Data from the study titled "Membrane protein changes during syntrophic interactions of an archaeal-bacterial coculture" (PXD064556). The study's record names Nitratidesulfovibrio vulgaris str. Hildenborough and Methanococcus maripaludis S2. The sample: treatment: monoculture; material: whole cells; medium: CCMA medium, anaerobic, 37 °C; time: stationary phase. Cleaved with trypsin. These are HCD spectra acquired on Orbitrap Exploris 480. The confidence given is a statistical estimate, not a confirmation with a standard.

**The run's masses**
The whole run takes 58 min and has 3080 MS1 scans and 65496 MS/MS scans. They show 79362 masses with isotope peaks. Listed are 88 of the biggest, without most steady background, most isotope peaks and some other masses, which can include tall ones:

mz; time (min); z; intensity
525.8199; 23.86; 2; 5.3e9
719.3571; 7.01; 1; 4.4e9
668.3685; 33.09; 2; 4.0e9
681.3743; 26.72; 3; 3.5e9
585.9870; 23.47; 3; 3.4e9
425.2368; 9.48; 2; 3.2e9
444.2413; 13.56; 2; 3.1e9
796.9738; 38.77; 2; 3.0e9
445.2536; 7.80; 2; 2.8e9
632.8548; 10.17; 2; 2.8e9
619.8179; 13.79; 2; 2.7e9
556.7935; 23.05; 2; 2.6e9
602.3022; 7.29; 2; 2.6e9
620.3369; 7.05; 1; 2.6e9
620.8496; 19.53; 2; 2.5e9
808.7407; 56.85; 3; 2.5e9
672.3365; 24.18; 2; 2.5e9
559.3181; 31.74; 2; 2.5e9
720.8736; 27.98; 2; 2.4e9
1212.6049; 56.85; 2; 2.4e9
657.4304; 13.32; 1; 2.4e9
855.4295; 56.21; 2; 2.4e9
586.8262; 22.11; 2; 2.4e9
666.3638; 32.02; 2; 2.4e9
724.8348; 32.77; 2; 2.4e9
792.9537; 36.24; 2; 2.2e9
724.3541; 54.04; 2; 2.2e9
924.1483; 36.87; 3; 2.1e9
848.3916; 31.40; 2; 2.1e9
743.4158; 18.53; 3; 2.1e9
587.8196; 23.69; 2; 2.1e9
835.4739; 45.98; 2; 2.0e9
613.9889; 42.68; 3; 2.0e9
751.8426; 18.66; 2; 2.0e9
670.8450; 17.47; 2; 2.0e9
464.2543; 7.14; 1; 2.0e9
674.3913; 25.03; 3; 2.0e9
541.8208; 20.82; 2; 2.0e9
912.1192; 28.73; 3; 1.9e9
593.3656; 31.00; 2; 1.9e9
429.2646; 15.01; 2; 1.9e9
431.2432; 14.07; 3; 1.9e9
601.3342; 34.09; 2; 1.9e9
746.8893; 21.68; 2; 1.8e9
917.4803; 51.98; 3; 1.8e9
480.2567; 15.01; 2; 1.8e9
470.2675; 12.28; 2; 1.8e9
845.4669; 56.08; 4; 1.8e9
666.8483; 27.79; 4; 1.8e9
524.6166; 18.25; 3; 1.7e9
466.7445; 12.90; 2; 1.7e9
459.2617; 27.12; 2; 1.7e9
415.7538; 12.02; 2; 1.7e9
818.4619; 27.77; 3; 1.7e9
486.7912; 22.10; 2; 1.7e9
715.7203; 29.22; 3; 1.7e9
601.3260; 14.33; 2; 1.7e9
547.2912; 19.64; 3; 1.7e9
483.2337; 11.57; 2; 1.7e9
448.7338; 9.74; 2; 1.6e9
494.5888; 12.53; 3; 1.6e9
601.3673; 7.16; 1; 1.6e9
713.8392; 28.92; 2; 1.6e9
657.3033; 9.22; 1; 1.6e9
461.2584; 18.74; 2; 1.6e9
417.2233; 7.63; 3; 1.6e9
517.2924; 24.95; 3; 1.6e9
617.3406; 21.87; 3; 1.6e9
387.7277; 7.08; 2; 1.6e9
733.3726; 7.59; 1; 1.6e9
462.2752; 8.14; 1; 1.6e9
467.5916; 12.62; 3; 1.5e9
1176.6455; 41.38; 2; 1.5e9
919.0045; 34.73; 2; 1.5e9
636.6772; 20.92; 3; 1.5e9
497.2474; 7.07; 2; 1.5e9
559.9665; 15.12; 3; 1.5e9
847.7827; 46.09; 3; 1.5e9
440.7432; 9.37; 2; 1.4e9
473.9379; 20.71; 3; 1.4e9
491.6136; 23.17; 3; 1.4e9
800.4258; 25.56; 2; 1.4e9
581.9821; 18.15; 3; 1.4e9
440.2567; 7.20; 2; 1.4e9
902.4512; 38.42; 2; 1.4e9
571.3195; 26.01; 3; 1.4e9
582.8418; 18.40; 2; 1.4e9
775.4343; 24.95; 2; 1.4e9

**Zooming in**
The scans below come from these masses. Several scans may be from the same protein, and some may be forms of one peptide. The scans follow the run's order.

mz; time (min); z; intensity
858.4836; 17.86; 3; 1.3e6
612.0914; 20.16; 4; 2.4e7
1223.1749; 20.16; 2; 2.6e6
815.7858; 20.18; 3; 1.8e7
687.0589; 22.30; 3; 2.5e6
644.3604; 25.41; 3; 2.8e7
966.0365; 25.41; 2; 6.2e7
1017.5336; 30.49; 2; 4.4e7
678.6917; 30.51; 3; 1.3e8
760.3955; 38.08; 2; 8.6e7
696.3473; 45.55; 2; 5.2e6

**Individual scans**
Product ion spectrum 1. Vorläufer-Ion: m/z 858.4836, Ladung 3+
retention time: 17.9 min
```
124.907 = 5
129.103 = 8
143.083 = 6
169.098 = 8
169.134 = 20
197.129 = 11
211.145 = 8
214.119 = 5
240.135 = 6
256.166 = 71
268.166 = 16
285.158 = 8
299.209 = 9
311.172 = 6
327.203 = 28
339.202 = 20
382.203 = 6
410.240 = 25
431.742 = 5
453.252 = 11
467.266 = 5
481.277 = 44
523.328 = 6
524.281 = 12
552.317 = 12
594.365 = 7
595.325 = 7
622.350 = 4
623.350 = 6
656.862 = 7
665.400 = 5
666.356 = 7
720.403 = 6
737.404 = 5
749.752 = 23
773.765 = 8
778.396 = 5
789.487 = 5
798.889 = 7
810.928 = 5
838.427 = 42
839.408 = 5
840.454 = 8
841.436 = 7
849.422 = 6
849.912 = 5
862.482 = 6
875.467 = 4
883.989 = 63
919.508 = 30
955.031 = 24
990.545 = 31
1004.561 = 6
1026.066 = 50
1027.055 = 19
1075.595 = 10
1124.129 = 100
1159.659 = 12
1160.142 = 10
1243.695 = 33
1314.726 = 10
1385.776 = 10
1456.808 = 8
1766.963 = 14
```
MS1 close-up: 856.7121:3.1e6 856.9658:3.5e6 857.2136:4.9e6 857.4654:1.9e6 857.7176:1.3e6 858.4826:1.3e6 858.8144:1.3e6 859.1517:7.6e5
Candidates, best first:
- AAIAPVAAAAPAAAAAAPVEEKKEEKK (99%)
Protein: Large ribosomal subunit protein P1 (P1, Q6M0L2)
Assignments: 789.487: y6; 524.281: y8^2+; 1243.695: y10; 622.350: y10^2+; 1314.726: y11; 1385.776: y12; 1456.808: y13; 1766.963: y17; 883.989: y17^2+; 919.508: y18^2+; 955.031: y19^2+; 990.545: y20^2+; 1026.066: y21^2+; 1075.595: y22^2+; 1124.129: y23^2+; 1159.659: y24^2+; 143.083: b2; 256.166: b3; 327.203: b4; 523.328: b6; 594.365: b7; 665.400: b8; 129.103: y1-18; 720.403: y13-17^2+; 875.467: y17-17^2+; 299.209: a4; 169.098: int. AP; 169.134: int. PV-28; 197.129: int. PV; 214.119: int. AAA; 240.135: int. AAP; 268.166: int. APV; 285.158: int. AAAA; 311.172: int. AAAP; 339.202: int. APVA; 410.240: int. PVAAA; 481.277: int. PVAAAA

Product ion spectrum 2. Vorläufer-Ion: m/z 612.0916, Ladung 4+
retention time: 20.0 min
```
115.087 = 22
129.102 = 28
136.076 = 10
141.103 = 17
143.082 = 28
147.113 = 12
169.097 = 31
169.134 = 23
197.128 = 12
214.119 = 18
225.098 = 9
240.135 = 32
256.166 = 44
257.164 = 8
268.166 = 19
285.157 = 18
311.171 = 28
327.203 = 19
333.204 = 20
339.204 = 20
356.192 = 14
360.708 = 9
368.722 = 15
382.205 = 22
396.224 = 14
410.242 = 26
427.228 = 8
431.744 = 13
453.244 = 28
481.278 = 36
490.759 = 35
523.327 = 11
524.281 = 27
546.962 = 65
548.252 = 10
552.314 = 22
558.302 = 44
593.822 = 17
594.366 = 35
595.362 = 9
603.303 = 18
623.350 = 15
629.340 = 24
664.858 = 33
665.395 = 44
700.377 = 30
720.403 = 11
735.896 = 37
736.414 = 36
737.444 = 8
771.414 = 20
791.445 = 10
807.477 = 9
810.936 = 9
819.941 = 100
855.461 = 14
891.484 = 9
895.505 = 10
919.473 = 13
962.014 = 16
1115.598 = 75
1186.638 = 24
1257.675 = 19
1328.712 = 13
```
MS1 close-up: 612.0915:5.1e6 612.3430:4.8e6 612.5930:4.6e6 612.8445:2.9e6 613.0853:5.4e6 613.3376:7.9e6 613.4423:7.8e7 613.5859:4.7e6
Against scan 1, this peptide measures about 128.09 Da lighter. Shared peaks include scan 1's b2, b3, b4, b6, b7 and b8. Shifted by that mass, divided by the ion's charge: that scan's y10 to 1115.598 (y9 here), y10^2+ to 558.302 (y9^2+ here), y11 to 1186.638 (y10 here), y12 to 1257.675 (y11 here), y13 to 1328.712 (y12 here).
Candidates, best first:
- AAIAPVAAAAPAAAAAAPVEEKKEEK (99%)
Protein: Large ribosomal subunit protein P1 (P1, Q6M0L2)
Assignments: 147.113: y1; 919.473: y7; 1115.598: y9; 558.302: y9^2+; 1186.638: y10; 593.822: y10^2+; 1257.675: y11; 629.340: y11^2+; 1328.712: y12; 664.858: y12^2+; 700.377: y13^2+; 735.896: y14^2+; 771.414: y15^2+; 819.941: y16^2+; 546.962: y16^3+; 855.461: y17^2+; 962.014: y20^2+; 143.082: b2; 256.166: b3; 327.203: b4; 523.327: b6; 594.366: b7; 665.395: b8; 807.477: b10; 129.102: y1-18; 810.936: y16-18^2+; 115.087: a2; 141.103: int. AP-28; 169.097: int. AP; 169.134: int. PV-28; 197.128: int. PV; 214.119: int. AAA; 240.135: int. AAP; 268.166: int. APV; 285.157: int. AAAA; 311.171: int. AAAP; 339.204: int. APVA; 410.242: int. PVAAA; 453.244: int. PAAAAA; 481.278: int. PVAAAA

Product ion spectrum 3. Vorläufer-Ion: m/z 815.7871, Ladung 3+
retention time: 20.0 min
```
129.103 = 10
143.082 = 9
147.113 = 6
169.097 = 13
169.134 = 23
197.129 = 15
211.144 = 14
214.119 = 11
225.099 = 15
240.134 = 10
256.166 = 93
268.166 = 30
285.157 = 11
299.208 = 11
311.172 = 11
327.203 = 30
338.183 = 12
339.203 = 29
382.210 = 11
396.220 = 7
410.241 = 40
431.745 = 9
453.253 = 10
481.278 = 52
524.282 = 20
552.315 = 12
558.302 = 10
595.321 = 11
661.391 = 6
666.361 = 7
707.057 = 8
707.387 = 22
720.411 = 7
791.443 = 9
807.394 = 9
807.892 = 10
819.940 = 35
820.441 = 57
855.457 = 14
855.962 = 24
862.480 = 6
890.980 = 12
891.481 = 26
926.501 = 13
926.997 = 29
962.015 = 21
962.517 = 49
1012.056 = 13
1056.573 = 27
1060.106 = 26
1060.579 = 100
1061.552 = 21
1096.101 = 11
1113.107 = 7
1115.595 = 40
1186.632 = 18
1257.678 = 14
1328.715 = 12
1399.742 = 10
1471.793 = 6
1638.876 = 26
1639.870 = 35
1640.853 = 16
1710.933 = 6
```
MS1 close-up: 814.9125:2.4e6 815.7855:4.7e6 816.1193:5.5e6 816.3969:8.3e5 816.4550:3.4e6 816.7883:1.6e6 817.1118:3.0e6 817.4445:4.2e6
The same neutral mass as scan 2, at another charge and at about the same time. The peaks in common include that scan's y9, y9^2+, y10, y11, y12, y16^2+, y17^2+ and y20^2+.
Candidates, best first:
- AAIAPVAAAAPAAAAAAPVEEKKEEK (99%)
Protein: Large ribosomal subunit protein P1 (P1, Q6M0L2)
Assignments: 147.113: y1; 661.391: y5; 1115.595: y9; 558.302: y9^2+; 1186.632: y10; 1257.678: y11; 1328.715: y12; 1399.742: y13; 1638.876: y16; 819.940: y16^2+; 855.457: y17^2+; 890.980: y18^2+; 926.501: y19^2+; 962.015: y20^2+; 143.082: b2; 256.166: b3; 327.203: b4; 129.103: y1-18; 299.208: a4; 214.119: int. AAA; 240.134: int. AAP; 268.166: int. APV; 285.157: int. AAAA; 311.172: int. AAAP; 339.203: int. APVA; 382.210: int. PAAAA; 410.241: int. PVAAA; 481.278: int. PVAAAA; 820.441: y16^2+ 13C; 855.962: y17^2+ 13C; 926.997: y19^2+ 13C; 1639.870: y16 13C

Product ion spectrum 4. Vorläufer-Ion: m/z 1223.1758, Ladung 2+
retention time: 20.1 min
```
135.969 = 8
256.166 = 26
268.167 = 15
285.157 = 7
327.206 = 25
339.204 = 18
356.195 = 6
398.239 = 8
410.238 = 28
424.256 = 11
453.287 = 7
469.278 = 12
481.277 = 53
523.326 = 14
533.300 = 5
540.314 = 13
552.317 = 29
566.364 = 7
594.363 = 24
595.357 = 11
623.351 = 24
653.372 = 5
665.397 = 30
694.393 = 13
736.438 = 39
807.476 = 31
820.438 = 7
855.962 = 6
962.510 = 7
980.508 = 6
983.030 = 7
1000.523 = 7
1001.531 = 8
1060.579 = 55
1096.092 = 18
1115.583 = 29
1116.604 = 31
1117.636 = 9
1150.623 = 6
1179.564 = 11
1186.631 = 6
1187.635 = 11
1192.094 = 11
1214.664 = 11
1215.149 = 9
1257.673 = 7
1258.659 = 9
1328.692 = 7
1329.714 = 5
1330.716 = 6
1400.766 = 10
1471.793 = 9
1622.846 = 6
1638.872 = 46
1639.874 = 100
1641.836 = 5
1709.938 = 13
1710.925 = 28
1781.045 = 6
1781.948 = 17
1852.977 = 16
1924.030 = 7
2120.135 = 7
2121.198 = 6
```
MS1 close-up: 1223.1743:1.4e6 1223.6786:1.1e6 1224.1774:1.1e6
Same neutral mass as scan 2, in a different charge state and at about the same time. Recurring here: that scan's b6, b7, b8, b10, y9, y10, y11 and y12.
Candidates, best first:
- AAIAPVAAAAPAAAAAAPVEEKKEEK (99%)
Protein: Large ribosomal subunit protein P1 (P1, Q6M0L2)
Assignments: 533.300: y4; 1115.583: y9; 1186.631: y10; 1257.673: y11; 1328.692: y12; 1638.872: y16; 1709.938: y17; 1187.635: y25^2+; 256.166: b3; 327.206: b4; 424.256: b5; 523.326: b6; 594.363: b7; 665.397: b8; 736.438: b9; 807.476: b10; 1117.636: b14; 1000.523: y8-18; 1001.531: y8-17; 566.364: a7; 1214.664: precursor-17^2+; 268.167: int. APV; 285.157: int. AAAA; 339.204: int. APVA; 410.238: int. PVAAA; 481.277: int. PVAAAA

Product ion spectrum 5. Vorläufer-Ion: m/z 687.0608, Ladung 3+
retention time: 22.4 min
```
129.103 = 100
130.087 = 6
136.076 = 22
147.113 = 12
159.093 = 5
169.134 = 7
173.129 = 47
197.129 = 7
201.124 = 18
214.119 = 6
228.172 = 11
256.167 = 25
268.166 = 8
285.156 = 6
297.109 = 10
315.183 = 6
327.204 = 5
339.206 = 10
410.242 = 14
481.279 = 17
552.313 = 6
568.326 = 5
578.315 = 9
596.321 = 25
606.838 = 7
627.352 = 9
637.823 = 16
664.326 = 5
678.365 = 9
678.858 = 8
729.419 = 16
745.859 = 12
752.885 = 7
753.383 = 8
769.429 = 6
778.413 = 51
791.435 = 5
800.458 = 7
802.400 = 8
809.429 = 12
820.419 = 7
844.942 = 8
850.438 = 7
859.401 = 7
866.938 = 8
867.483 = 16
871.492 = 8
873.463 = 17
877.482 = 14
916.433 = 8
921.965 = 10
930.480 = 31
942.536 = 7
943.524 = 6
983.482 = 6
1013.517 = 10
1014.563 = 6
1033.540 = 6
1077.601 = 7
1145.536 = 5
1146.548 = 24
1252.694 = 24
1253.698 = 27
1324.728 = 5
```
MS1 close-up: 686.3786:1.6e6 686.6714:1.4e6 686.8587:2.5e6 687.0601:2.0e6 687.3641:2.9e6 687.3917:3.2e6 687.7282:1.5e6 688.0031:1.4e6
Compared with scan 4, this peptide measures about 386.18 Da lighter. Shared peaks include scan 4's b3 and b4. Shifted by that mass: that scan's y9 to 729.419 (y6 here), y10 to 800.458 (y7 here), y11 to 871.492 (y8 here), y12 to 942.536 (y9 here), y16 to 1252.694 (y13 here).
Candidates, best first:
- AAIAPVAAAAPAAAAAAPVEEKK (90%)
Protein: Large ribosomal subunit protein P1 (P1, Q6M0L2)
Assignments: 147.113: y1; 729.419: y6; 800.458: y7; 871.492: y8; 942.536: y9; 1252.694: y13; 256.167: b3; 327.204: b4; 129.103: y1-18; 130.087: y1-17; 228.172: a3; 1253.698: y13 13C

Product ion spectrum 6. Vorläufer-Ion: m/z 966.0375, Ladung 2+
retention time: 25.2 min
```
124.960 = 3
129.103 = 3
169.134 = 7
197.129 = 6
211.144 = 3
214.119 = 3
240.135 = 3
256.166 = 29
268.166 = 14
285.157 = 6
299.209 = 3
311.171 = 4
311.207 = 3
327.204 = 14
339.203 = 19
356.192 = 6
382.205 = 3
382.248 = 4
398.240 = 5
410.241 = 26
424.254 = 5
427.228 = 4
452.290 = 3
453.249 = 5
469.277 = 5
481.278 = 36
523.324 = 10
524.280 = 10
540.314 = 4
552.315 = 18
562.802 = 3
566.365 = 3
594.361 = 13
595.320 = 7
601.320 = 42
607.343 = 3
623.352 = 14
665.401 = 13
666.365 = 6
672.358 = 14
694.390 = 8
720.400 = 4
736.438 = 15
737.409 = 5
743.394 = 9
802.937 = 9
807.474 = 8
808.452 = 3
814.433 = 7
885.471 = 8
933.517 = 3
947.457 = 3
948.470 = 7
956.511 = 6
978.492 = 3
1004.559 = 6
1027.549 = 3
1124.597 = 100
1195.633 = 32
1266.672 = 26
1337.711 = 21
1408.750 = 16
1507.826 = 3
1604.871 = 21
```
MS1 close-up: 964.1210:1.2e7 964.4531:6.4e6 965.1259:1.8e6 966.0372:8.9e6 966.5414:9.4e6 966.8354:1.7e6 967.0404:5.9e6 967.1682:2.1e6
Relative to scan 5, this peptide measures about 128.10 Da lighter. The peaks in common include scan 5's b3 and b4. Moved by the same mass: that scan's y6 to 601.320 (y5 here), y7 to 672.358 (y6 here), y8 to 743.394 (y7 here), y9 to 814.433 (y8 here), y13 to 1124.597 (y12 here).
Candidates, best first:
- AAIAPVAAAAPAAAAAAPVEEK (99%)
Protein: Large ribosomal subunit protein P1 (P1, Q6M0L2)
Assignments: 601.320: y5; 672.358: y6; 743.394: y7; 814.433: y8; 885.471: y9; 956.511: y10; 1027.549: y11; 1124.597: y12; 562.802: y12^2+; 1195.633: y13; 1266.672: y14; 1337.711: y15; 1408.750: y16; 1507.826: y17; 1604.871: y18; 802.937: y18^2+; 256.166: b3; 327.204: b4; 424.254: b5; 523.324: b6; 594.361: b7; 665.401: b8; 736.438: b9; 807.474: b10; 129.103: y1-18; 299.209: a4; 566.365: a7; 169.134: int. PV-28; 197.129: int. PV; 214.119: int. AAA; 240.135: int. AAP; 268.166: int. APV; 285.157: int. AAAA; 311.171: int. AAAP; 339.203: int. APVA; 410.241: int. PVAAA; 453.249: int. PAAAAA; 481.278: int. PVAAAA

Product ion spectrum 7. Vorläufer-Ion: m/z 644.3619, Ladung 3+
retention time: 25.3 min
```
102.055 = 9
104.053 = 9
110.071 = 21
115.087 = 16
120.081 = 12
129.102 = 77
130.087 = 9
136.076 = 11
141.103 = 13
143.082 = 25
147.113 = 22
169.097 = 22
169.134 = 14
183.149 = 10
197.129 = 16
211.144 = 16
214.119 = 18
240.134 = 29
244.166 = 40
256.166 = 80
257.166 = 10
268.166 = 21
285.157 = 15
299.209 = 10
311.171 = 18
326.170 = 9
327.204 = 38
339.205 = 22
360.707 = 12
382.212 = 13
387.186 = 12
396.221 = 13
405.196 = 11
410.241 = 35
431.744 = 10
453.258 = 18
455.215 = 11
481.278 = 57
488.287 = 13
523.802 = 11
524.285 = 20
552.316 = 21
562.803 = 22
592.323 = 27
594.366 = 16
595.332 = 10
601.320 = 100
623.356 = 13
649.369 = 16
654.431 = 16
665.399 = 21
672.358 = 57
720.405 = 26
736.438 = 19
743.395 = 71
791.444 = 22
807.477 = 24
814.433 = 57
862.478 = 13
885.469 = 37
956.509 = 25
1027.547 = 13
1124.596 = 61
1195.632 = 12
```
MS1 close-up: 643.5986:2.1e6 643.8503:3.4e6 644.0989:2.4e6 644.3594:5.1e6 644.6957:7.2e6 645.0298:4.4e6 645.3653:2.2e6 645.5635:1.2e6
The same neutral mass as scan 6, at another charge and at about the same time. Shared peaks include that scan's y7, y8, y9, y10, y11, y12, y12^2+ and y13.
Candidates, best first:
- AAIAPVAAAAPAAAAAAPVEEK (99%)
Protein: Large ribosomal subunit protein P1 (P1, Q6M0L2)
Assignments: 147.113: y1; 405.196: y3; 601.320: y5; 672.358: y6; 743.395: y7; 814.433: y8; 885.469: y9; 956.509: y10; 1027.547: y11; 1124.596: y12; 562.803: y12^2+; 1195.632: y13; 143.082: b2; 256.166: b3; 327.204: b4; 594.366: b7; 665.399: b8; 736.438: b9; 807.477: b10; 129.102: y1-18; 130.087: y1-17; 387.186: y3-18; 115.087: a2; 299.209: a4; 141.103: int. AP-28; 169.097: int. AP; 169.134: int. PV-28; 197.129: int. PV; 214.119: int. AAA; 240.134: int. AAP; 268.166: int. APV; 285.157: int. AAAA; 311.171: int. AAAP; 326.170: int. PVE; 339.205: int. APVA; 382.212: int. PAAAA; 410.241: int. PVAAA; 455.215: int. PVEE; 481.278: int. PVAAAA; 102.055: immonium E

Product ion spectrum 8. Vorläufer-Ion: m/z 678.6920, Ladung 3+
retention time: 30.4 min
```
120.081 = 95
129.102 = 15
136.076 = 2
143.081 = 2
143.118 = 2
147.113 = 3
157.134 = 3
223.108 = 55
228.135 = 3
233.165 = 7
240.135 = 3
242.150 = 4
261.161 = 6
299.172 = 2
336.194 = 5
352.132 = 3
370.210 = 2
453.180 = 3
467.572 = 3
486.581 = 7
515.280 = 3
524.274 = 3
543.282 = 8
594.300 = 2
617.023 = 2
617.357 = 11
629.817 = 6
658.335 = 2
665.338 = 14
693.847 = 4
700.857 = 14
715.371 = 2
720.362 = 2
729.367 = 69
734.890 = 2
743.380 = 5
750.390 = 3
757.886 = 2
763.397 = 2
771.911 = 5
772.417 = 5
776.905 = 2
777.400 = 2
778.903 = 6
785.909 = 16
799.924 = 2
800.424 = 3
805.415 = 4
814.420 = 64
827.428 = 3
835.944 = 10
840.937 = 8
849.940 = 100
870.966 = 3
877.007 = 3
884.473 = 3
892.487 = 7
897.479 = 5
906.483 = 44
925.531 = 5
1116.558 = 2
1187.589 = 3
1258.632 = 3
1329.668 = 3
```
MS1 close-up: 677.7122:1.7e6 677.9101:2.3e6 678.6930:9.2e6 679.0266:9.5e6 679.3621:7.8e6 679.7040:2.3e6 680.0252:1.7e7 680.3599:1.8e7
Candidates, best first:
- KEEKKEDTGAAAAAGLGALFG (99%)
Protein: Large ribosomal subunit protein P1 (P1, Q6M0L2)
Assignments: 223.108: y2; 336.194: y3; 515.280: b4; 772.417: b6; 1116.558: b10; 1187.589: b11; 594.300: b11^2+; 1258.632: b12; 629.817: b12^2+; 1329.668: b13; 665.338: b13^2+; 700.857: b14^2+; 729.367: b15^2+; 785.909: b16^2+; 814.420: b17^2+; 849.940: b18^2+; 906.483: b19^2+; 240.135: b2-18; 720.362: b15-18^2+; 776.905: b16-18^2+; 777.400: b16-17^2+; 805.415: b17-18^2+; 840.937: b18-18^2+; 897.479: b19-18^2+; 143.081: int. AA; 228.135: int. GLG; 233.165: int. LF-28; 242.150: int. AGL; 261.161: int. LF; 299.172: int. AGLG; 120.081: immonium F

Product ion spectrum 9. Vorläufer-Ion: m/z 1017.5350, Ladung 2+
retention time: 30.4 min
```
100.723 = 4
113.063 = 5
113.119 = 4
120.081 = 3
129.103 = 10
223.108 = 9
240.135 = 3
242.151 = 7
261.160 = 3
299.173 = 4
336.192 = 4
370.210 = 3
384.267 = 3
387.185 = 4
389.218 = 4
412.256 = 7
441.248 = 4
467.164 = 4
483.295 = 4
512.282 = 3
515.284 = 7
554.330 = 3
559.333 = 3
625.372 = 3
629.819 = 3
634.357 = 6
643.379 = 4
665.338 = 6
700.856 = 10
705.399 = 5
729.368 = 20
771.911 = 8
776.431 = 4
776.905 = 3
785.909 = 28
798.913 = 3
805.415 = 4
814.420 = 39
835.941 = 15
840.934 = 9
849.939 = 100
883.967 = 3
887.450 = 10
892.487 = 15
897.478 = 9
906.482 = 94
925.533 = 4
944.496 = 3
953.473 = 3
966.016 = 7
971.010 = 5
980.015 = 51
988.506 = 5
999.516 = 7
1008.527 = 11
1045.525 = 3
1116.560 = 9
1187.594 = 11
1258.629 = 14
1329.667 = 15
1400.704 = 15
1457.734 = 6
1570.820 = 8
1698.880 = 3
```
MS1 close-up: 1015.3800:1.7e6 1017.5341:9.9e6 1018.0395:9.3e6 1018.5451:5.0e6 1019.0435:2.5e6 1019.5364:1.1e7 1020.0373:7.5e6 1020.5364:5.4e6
The same neutral mass as scan 8, at another charge and at about the same time. The peaks in common include that scan's b14^2+, b15^2+, b16^2+, b17^2+, b18^2+, b19^2+, y2 and y3.
Candidates, best first:
- KEEKKEDTGAAAAAGLGALFG (99%)
Protein: Large ribosomal subunit protein P1 (P1, Q6M0L2)
Assignments: 223.108: y2; 336.192: y3; 634.357: y7; 705.399: y8; 776.431: y9; 387.185: b3; 515.284: b4; 643.379: b5; 887.450: b7; 988.506: b8; 1045.525: b9; 1116.560: b10; 1187.594: b11; 1258.629: b12; 629.819: b12^2+; 1329.667: b13; 665.338: b13^2+; 1400.704: b14; 700.856: b14^2+; 1457.734: b15; 729.368: b15^2+; 1570.820: b16; 785.909: b16^2+; 814.420: b17^2+; 1698.880: b18; 849.939: b18^2+; 906.482: b19^2+; 980.015: b20^2+; 389.218: y4-18; 240.135: b2-18; 625.372: b5-18; 776.905: b16-18^2+; 805.415: b17-18^2+; 840.934: b18-18^2+; 897.478: b19-18^2+; 971.010: b20-18^2+; 1008.527: precursor-18^2+; 242.151: int. AGL; 261.160: int. LF; 299.173: int. AGLG; 120.081: immonium F

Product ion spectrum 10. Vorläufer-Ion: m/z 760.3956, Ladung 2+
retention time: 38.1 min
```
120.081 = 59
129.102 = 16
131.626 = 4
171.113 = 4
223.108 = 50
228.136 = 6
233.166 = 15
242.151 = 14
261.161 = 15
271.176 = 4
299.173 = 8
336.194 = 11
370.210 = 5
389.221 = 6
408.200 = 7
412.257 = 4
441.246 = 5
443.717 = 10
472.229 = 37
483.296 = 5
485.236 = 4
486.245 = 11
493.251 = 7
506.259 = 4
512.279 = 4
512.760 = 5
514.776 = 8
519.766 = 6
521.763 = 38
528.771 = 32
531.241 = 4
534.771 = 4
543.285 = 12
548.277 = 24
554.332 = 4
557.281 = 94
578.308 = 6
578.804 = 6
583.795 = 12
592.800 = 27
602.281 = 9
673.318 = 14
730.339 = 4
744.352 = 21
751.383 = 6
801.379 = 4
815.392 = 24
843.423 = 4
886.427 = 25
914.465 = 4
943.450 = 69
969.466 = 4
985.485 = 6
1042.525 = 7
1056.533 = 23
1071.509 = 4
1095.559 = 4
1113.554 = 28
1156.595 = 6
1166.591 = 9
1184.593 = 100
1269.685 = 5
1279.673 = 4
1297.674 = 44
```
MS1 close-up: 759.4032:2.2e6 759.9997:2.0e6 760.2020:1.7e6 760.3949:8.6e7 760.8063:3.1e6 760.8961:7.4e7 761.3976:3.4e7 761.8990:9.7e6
Relative to scan 8, the neutral mass is about 514.28 Da lighter. Shared peaks include that scan's y2 and y3. Shifted by that mass, divided by the ion's charge: that scan's b10 to 602.281 (b6 here), b11 to 673.318 (b7 here), b12 to 744.352 (b8 here), b13 to 815.392 (b9 here), b13^2+ to 408.200 (b9^2+ here).
Candidates, best first:
- KEDTGAAAAAGLGALFG (99%)
Protein: Large ribosomal subunit protein P1 (P1, Q6M0L2)
Assignments: 223.108: y2; 336.194: y3; 531.241: b5; 602.281: b6; 673.318: b7; 744.352: b8; 815.392: b9; 408.200: b9^2+; 886.427: b10; 443.717: b10^2+; 943.450: b11; 472.229: b11^2+; 1056.533: b12; 528.771: b12^2+; 1113.554: b13; 557.281: b13^2+; 1184.593: b14; 592.800: b14^2+; 1297.674: b15; 389.221: y4-18; 519.766: b12-18^2+; 548.277: b13-18^2+; 1166.591: b14-18; 583.795: b14-18^2+; 1279.673: b15-18; 1156.595: a14; 1269.685: a15; 751.383: precursor-18^2+; 171.113: int. GL; 228.136: int. GLG; 233.166: int. LF-28; 242.151: int. AGL; 261.161: int. LF; 299.173: int. AGLG; 120.081: immonium F

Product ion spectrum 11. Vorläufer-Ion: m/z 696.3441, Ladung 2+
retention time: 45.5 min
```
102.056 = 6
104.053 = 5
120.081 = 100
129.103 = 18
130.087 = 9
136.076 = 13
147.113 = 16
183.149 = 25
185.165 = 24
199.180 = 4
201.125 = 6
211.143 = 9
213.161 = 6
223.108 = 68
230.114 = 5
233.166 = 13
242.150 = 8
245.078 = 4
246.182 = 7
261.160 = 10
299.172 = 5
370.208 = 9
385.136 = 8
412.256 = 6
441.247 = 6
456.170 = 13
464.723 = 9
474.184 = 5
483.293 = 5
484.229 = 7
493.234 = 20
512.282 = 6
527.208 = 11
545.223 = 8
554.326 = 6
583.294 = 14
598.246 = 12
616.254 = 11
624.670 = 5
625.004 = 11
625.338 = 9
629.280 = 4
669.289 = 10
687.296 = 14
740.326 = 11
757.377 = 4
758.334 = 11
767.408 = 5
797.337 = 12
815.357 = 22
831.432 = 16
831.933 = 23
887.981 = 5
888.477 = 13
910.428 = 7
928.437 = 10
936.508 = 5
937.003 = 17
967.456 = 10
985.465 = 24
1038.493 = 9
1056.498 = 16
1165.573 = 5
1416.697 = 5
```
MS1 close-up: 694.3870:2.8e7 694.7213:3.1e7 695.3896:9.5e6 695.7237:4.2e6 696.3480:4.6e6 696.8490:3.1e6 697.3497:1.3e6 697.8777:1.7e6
Against scan 10, the neutral mass is about 128.10 Da lighter. The peaks in common include that scan's y2. Shifted by that mass: scan 10's b6 to 474.184 (b5 here), b7 to 545.223 (b6 here), b8 to 616.254 (b7 here), b9 to 687.296 (b8 here), b10 to 758.334 (b9 here).
Candidates, best first:
- EDTGAAAAAGLGALFG (99%)
Protein: Large ribosomal subunit protein P1 (P1, Q6M0L2)
Assignments: 223.108: y2; 245.078: b2; 474.184: b5; 545.223: b6; 616.254: b7; 687.296: b8; 758.334: b9; 815.357: b10; 928.437: b11; 985.465: b12; 1056.498: b13; 385.136: b4-18; 456.170: b5-18; 527.208: b6-18; 598.246: b7-18; 669.289: b8-18; 740.326: b9-18; 797.337: b10-18; 910.428: b11-18; 967.456: b12-18; 1038.493: b13-18; 102.056: a1; 230.114: int. TGA; 233.166: int. LF-28; 242.150: int. AGL; 261.160: int. LF; 299.172: int. AGLG; 120.081: immonium F

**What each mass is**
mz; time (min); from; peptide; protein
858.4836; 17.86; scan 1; AAIAPVAAAAPAAAAAAPVEEKKEEKK; Large ribosomal subunit protein P1 (Q6M0L2)
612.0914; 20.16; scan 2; AAIAPVAAAAPAAAAAAPVEEKKEEK; Large ribosomal subunit protein P1 (Q6M0L2)
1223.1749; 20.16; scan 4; AAIAPVAAAAPAAAAAAPVEEKKEEK; Large ribosomal subunit protein P1 (Q6M0L2)
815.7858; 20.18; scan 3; AAIAPVAAAAPAAAAAAPVEEKKEEK; Large ribosomal subunit protein P1 (Q6M0L2)
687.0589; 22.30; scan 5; AAIAPVAAAAPAAAAAAPVEEKK; Large ribosomal subunit protein P1 (Q6M0L2)
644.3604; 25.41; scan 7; AAIAPVAAAAPAAAAAAPVEEK; Large ribosomal subunit protein P1 (Q6M0L2)
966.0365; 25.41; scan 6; AAIAPVAAAAPAAAAAAPVEEK; Large ribosomal subunit protein P1 (Q6M0L2)
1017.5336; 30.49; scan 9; KEEKKEDTGAAAAAGLGALFG; Large ribosomal subunit protein P1 (Q6M0L2)
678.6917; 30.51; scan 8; KEEKKEDTGAAAAAGLGALFG; Large ribosomal subunit protein P1 (Q6M0L2)
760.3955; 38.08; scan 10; KEDTGAAAAAGLGALFG; Large ribosomal subunit protein P1 (Q6M0L2)
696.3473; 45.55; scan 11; EDTGAAAAAGLGALFG; Large ribosomal subunit protein P1 (Q6M0L2)

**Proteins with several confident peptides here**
- Scans 1, 2, 3, 4, 5, 6, 7, 8, 9, 10 and 11: 7 peptides of Large ribosomal subunit protein P1 (P1, Q6M0L2). These scans cover residues 57-99 of its 99 residues.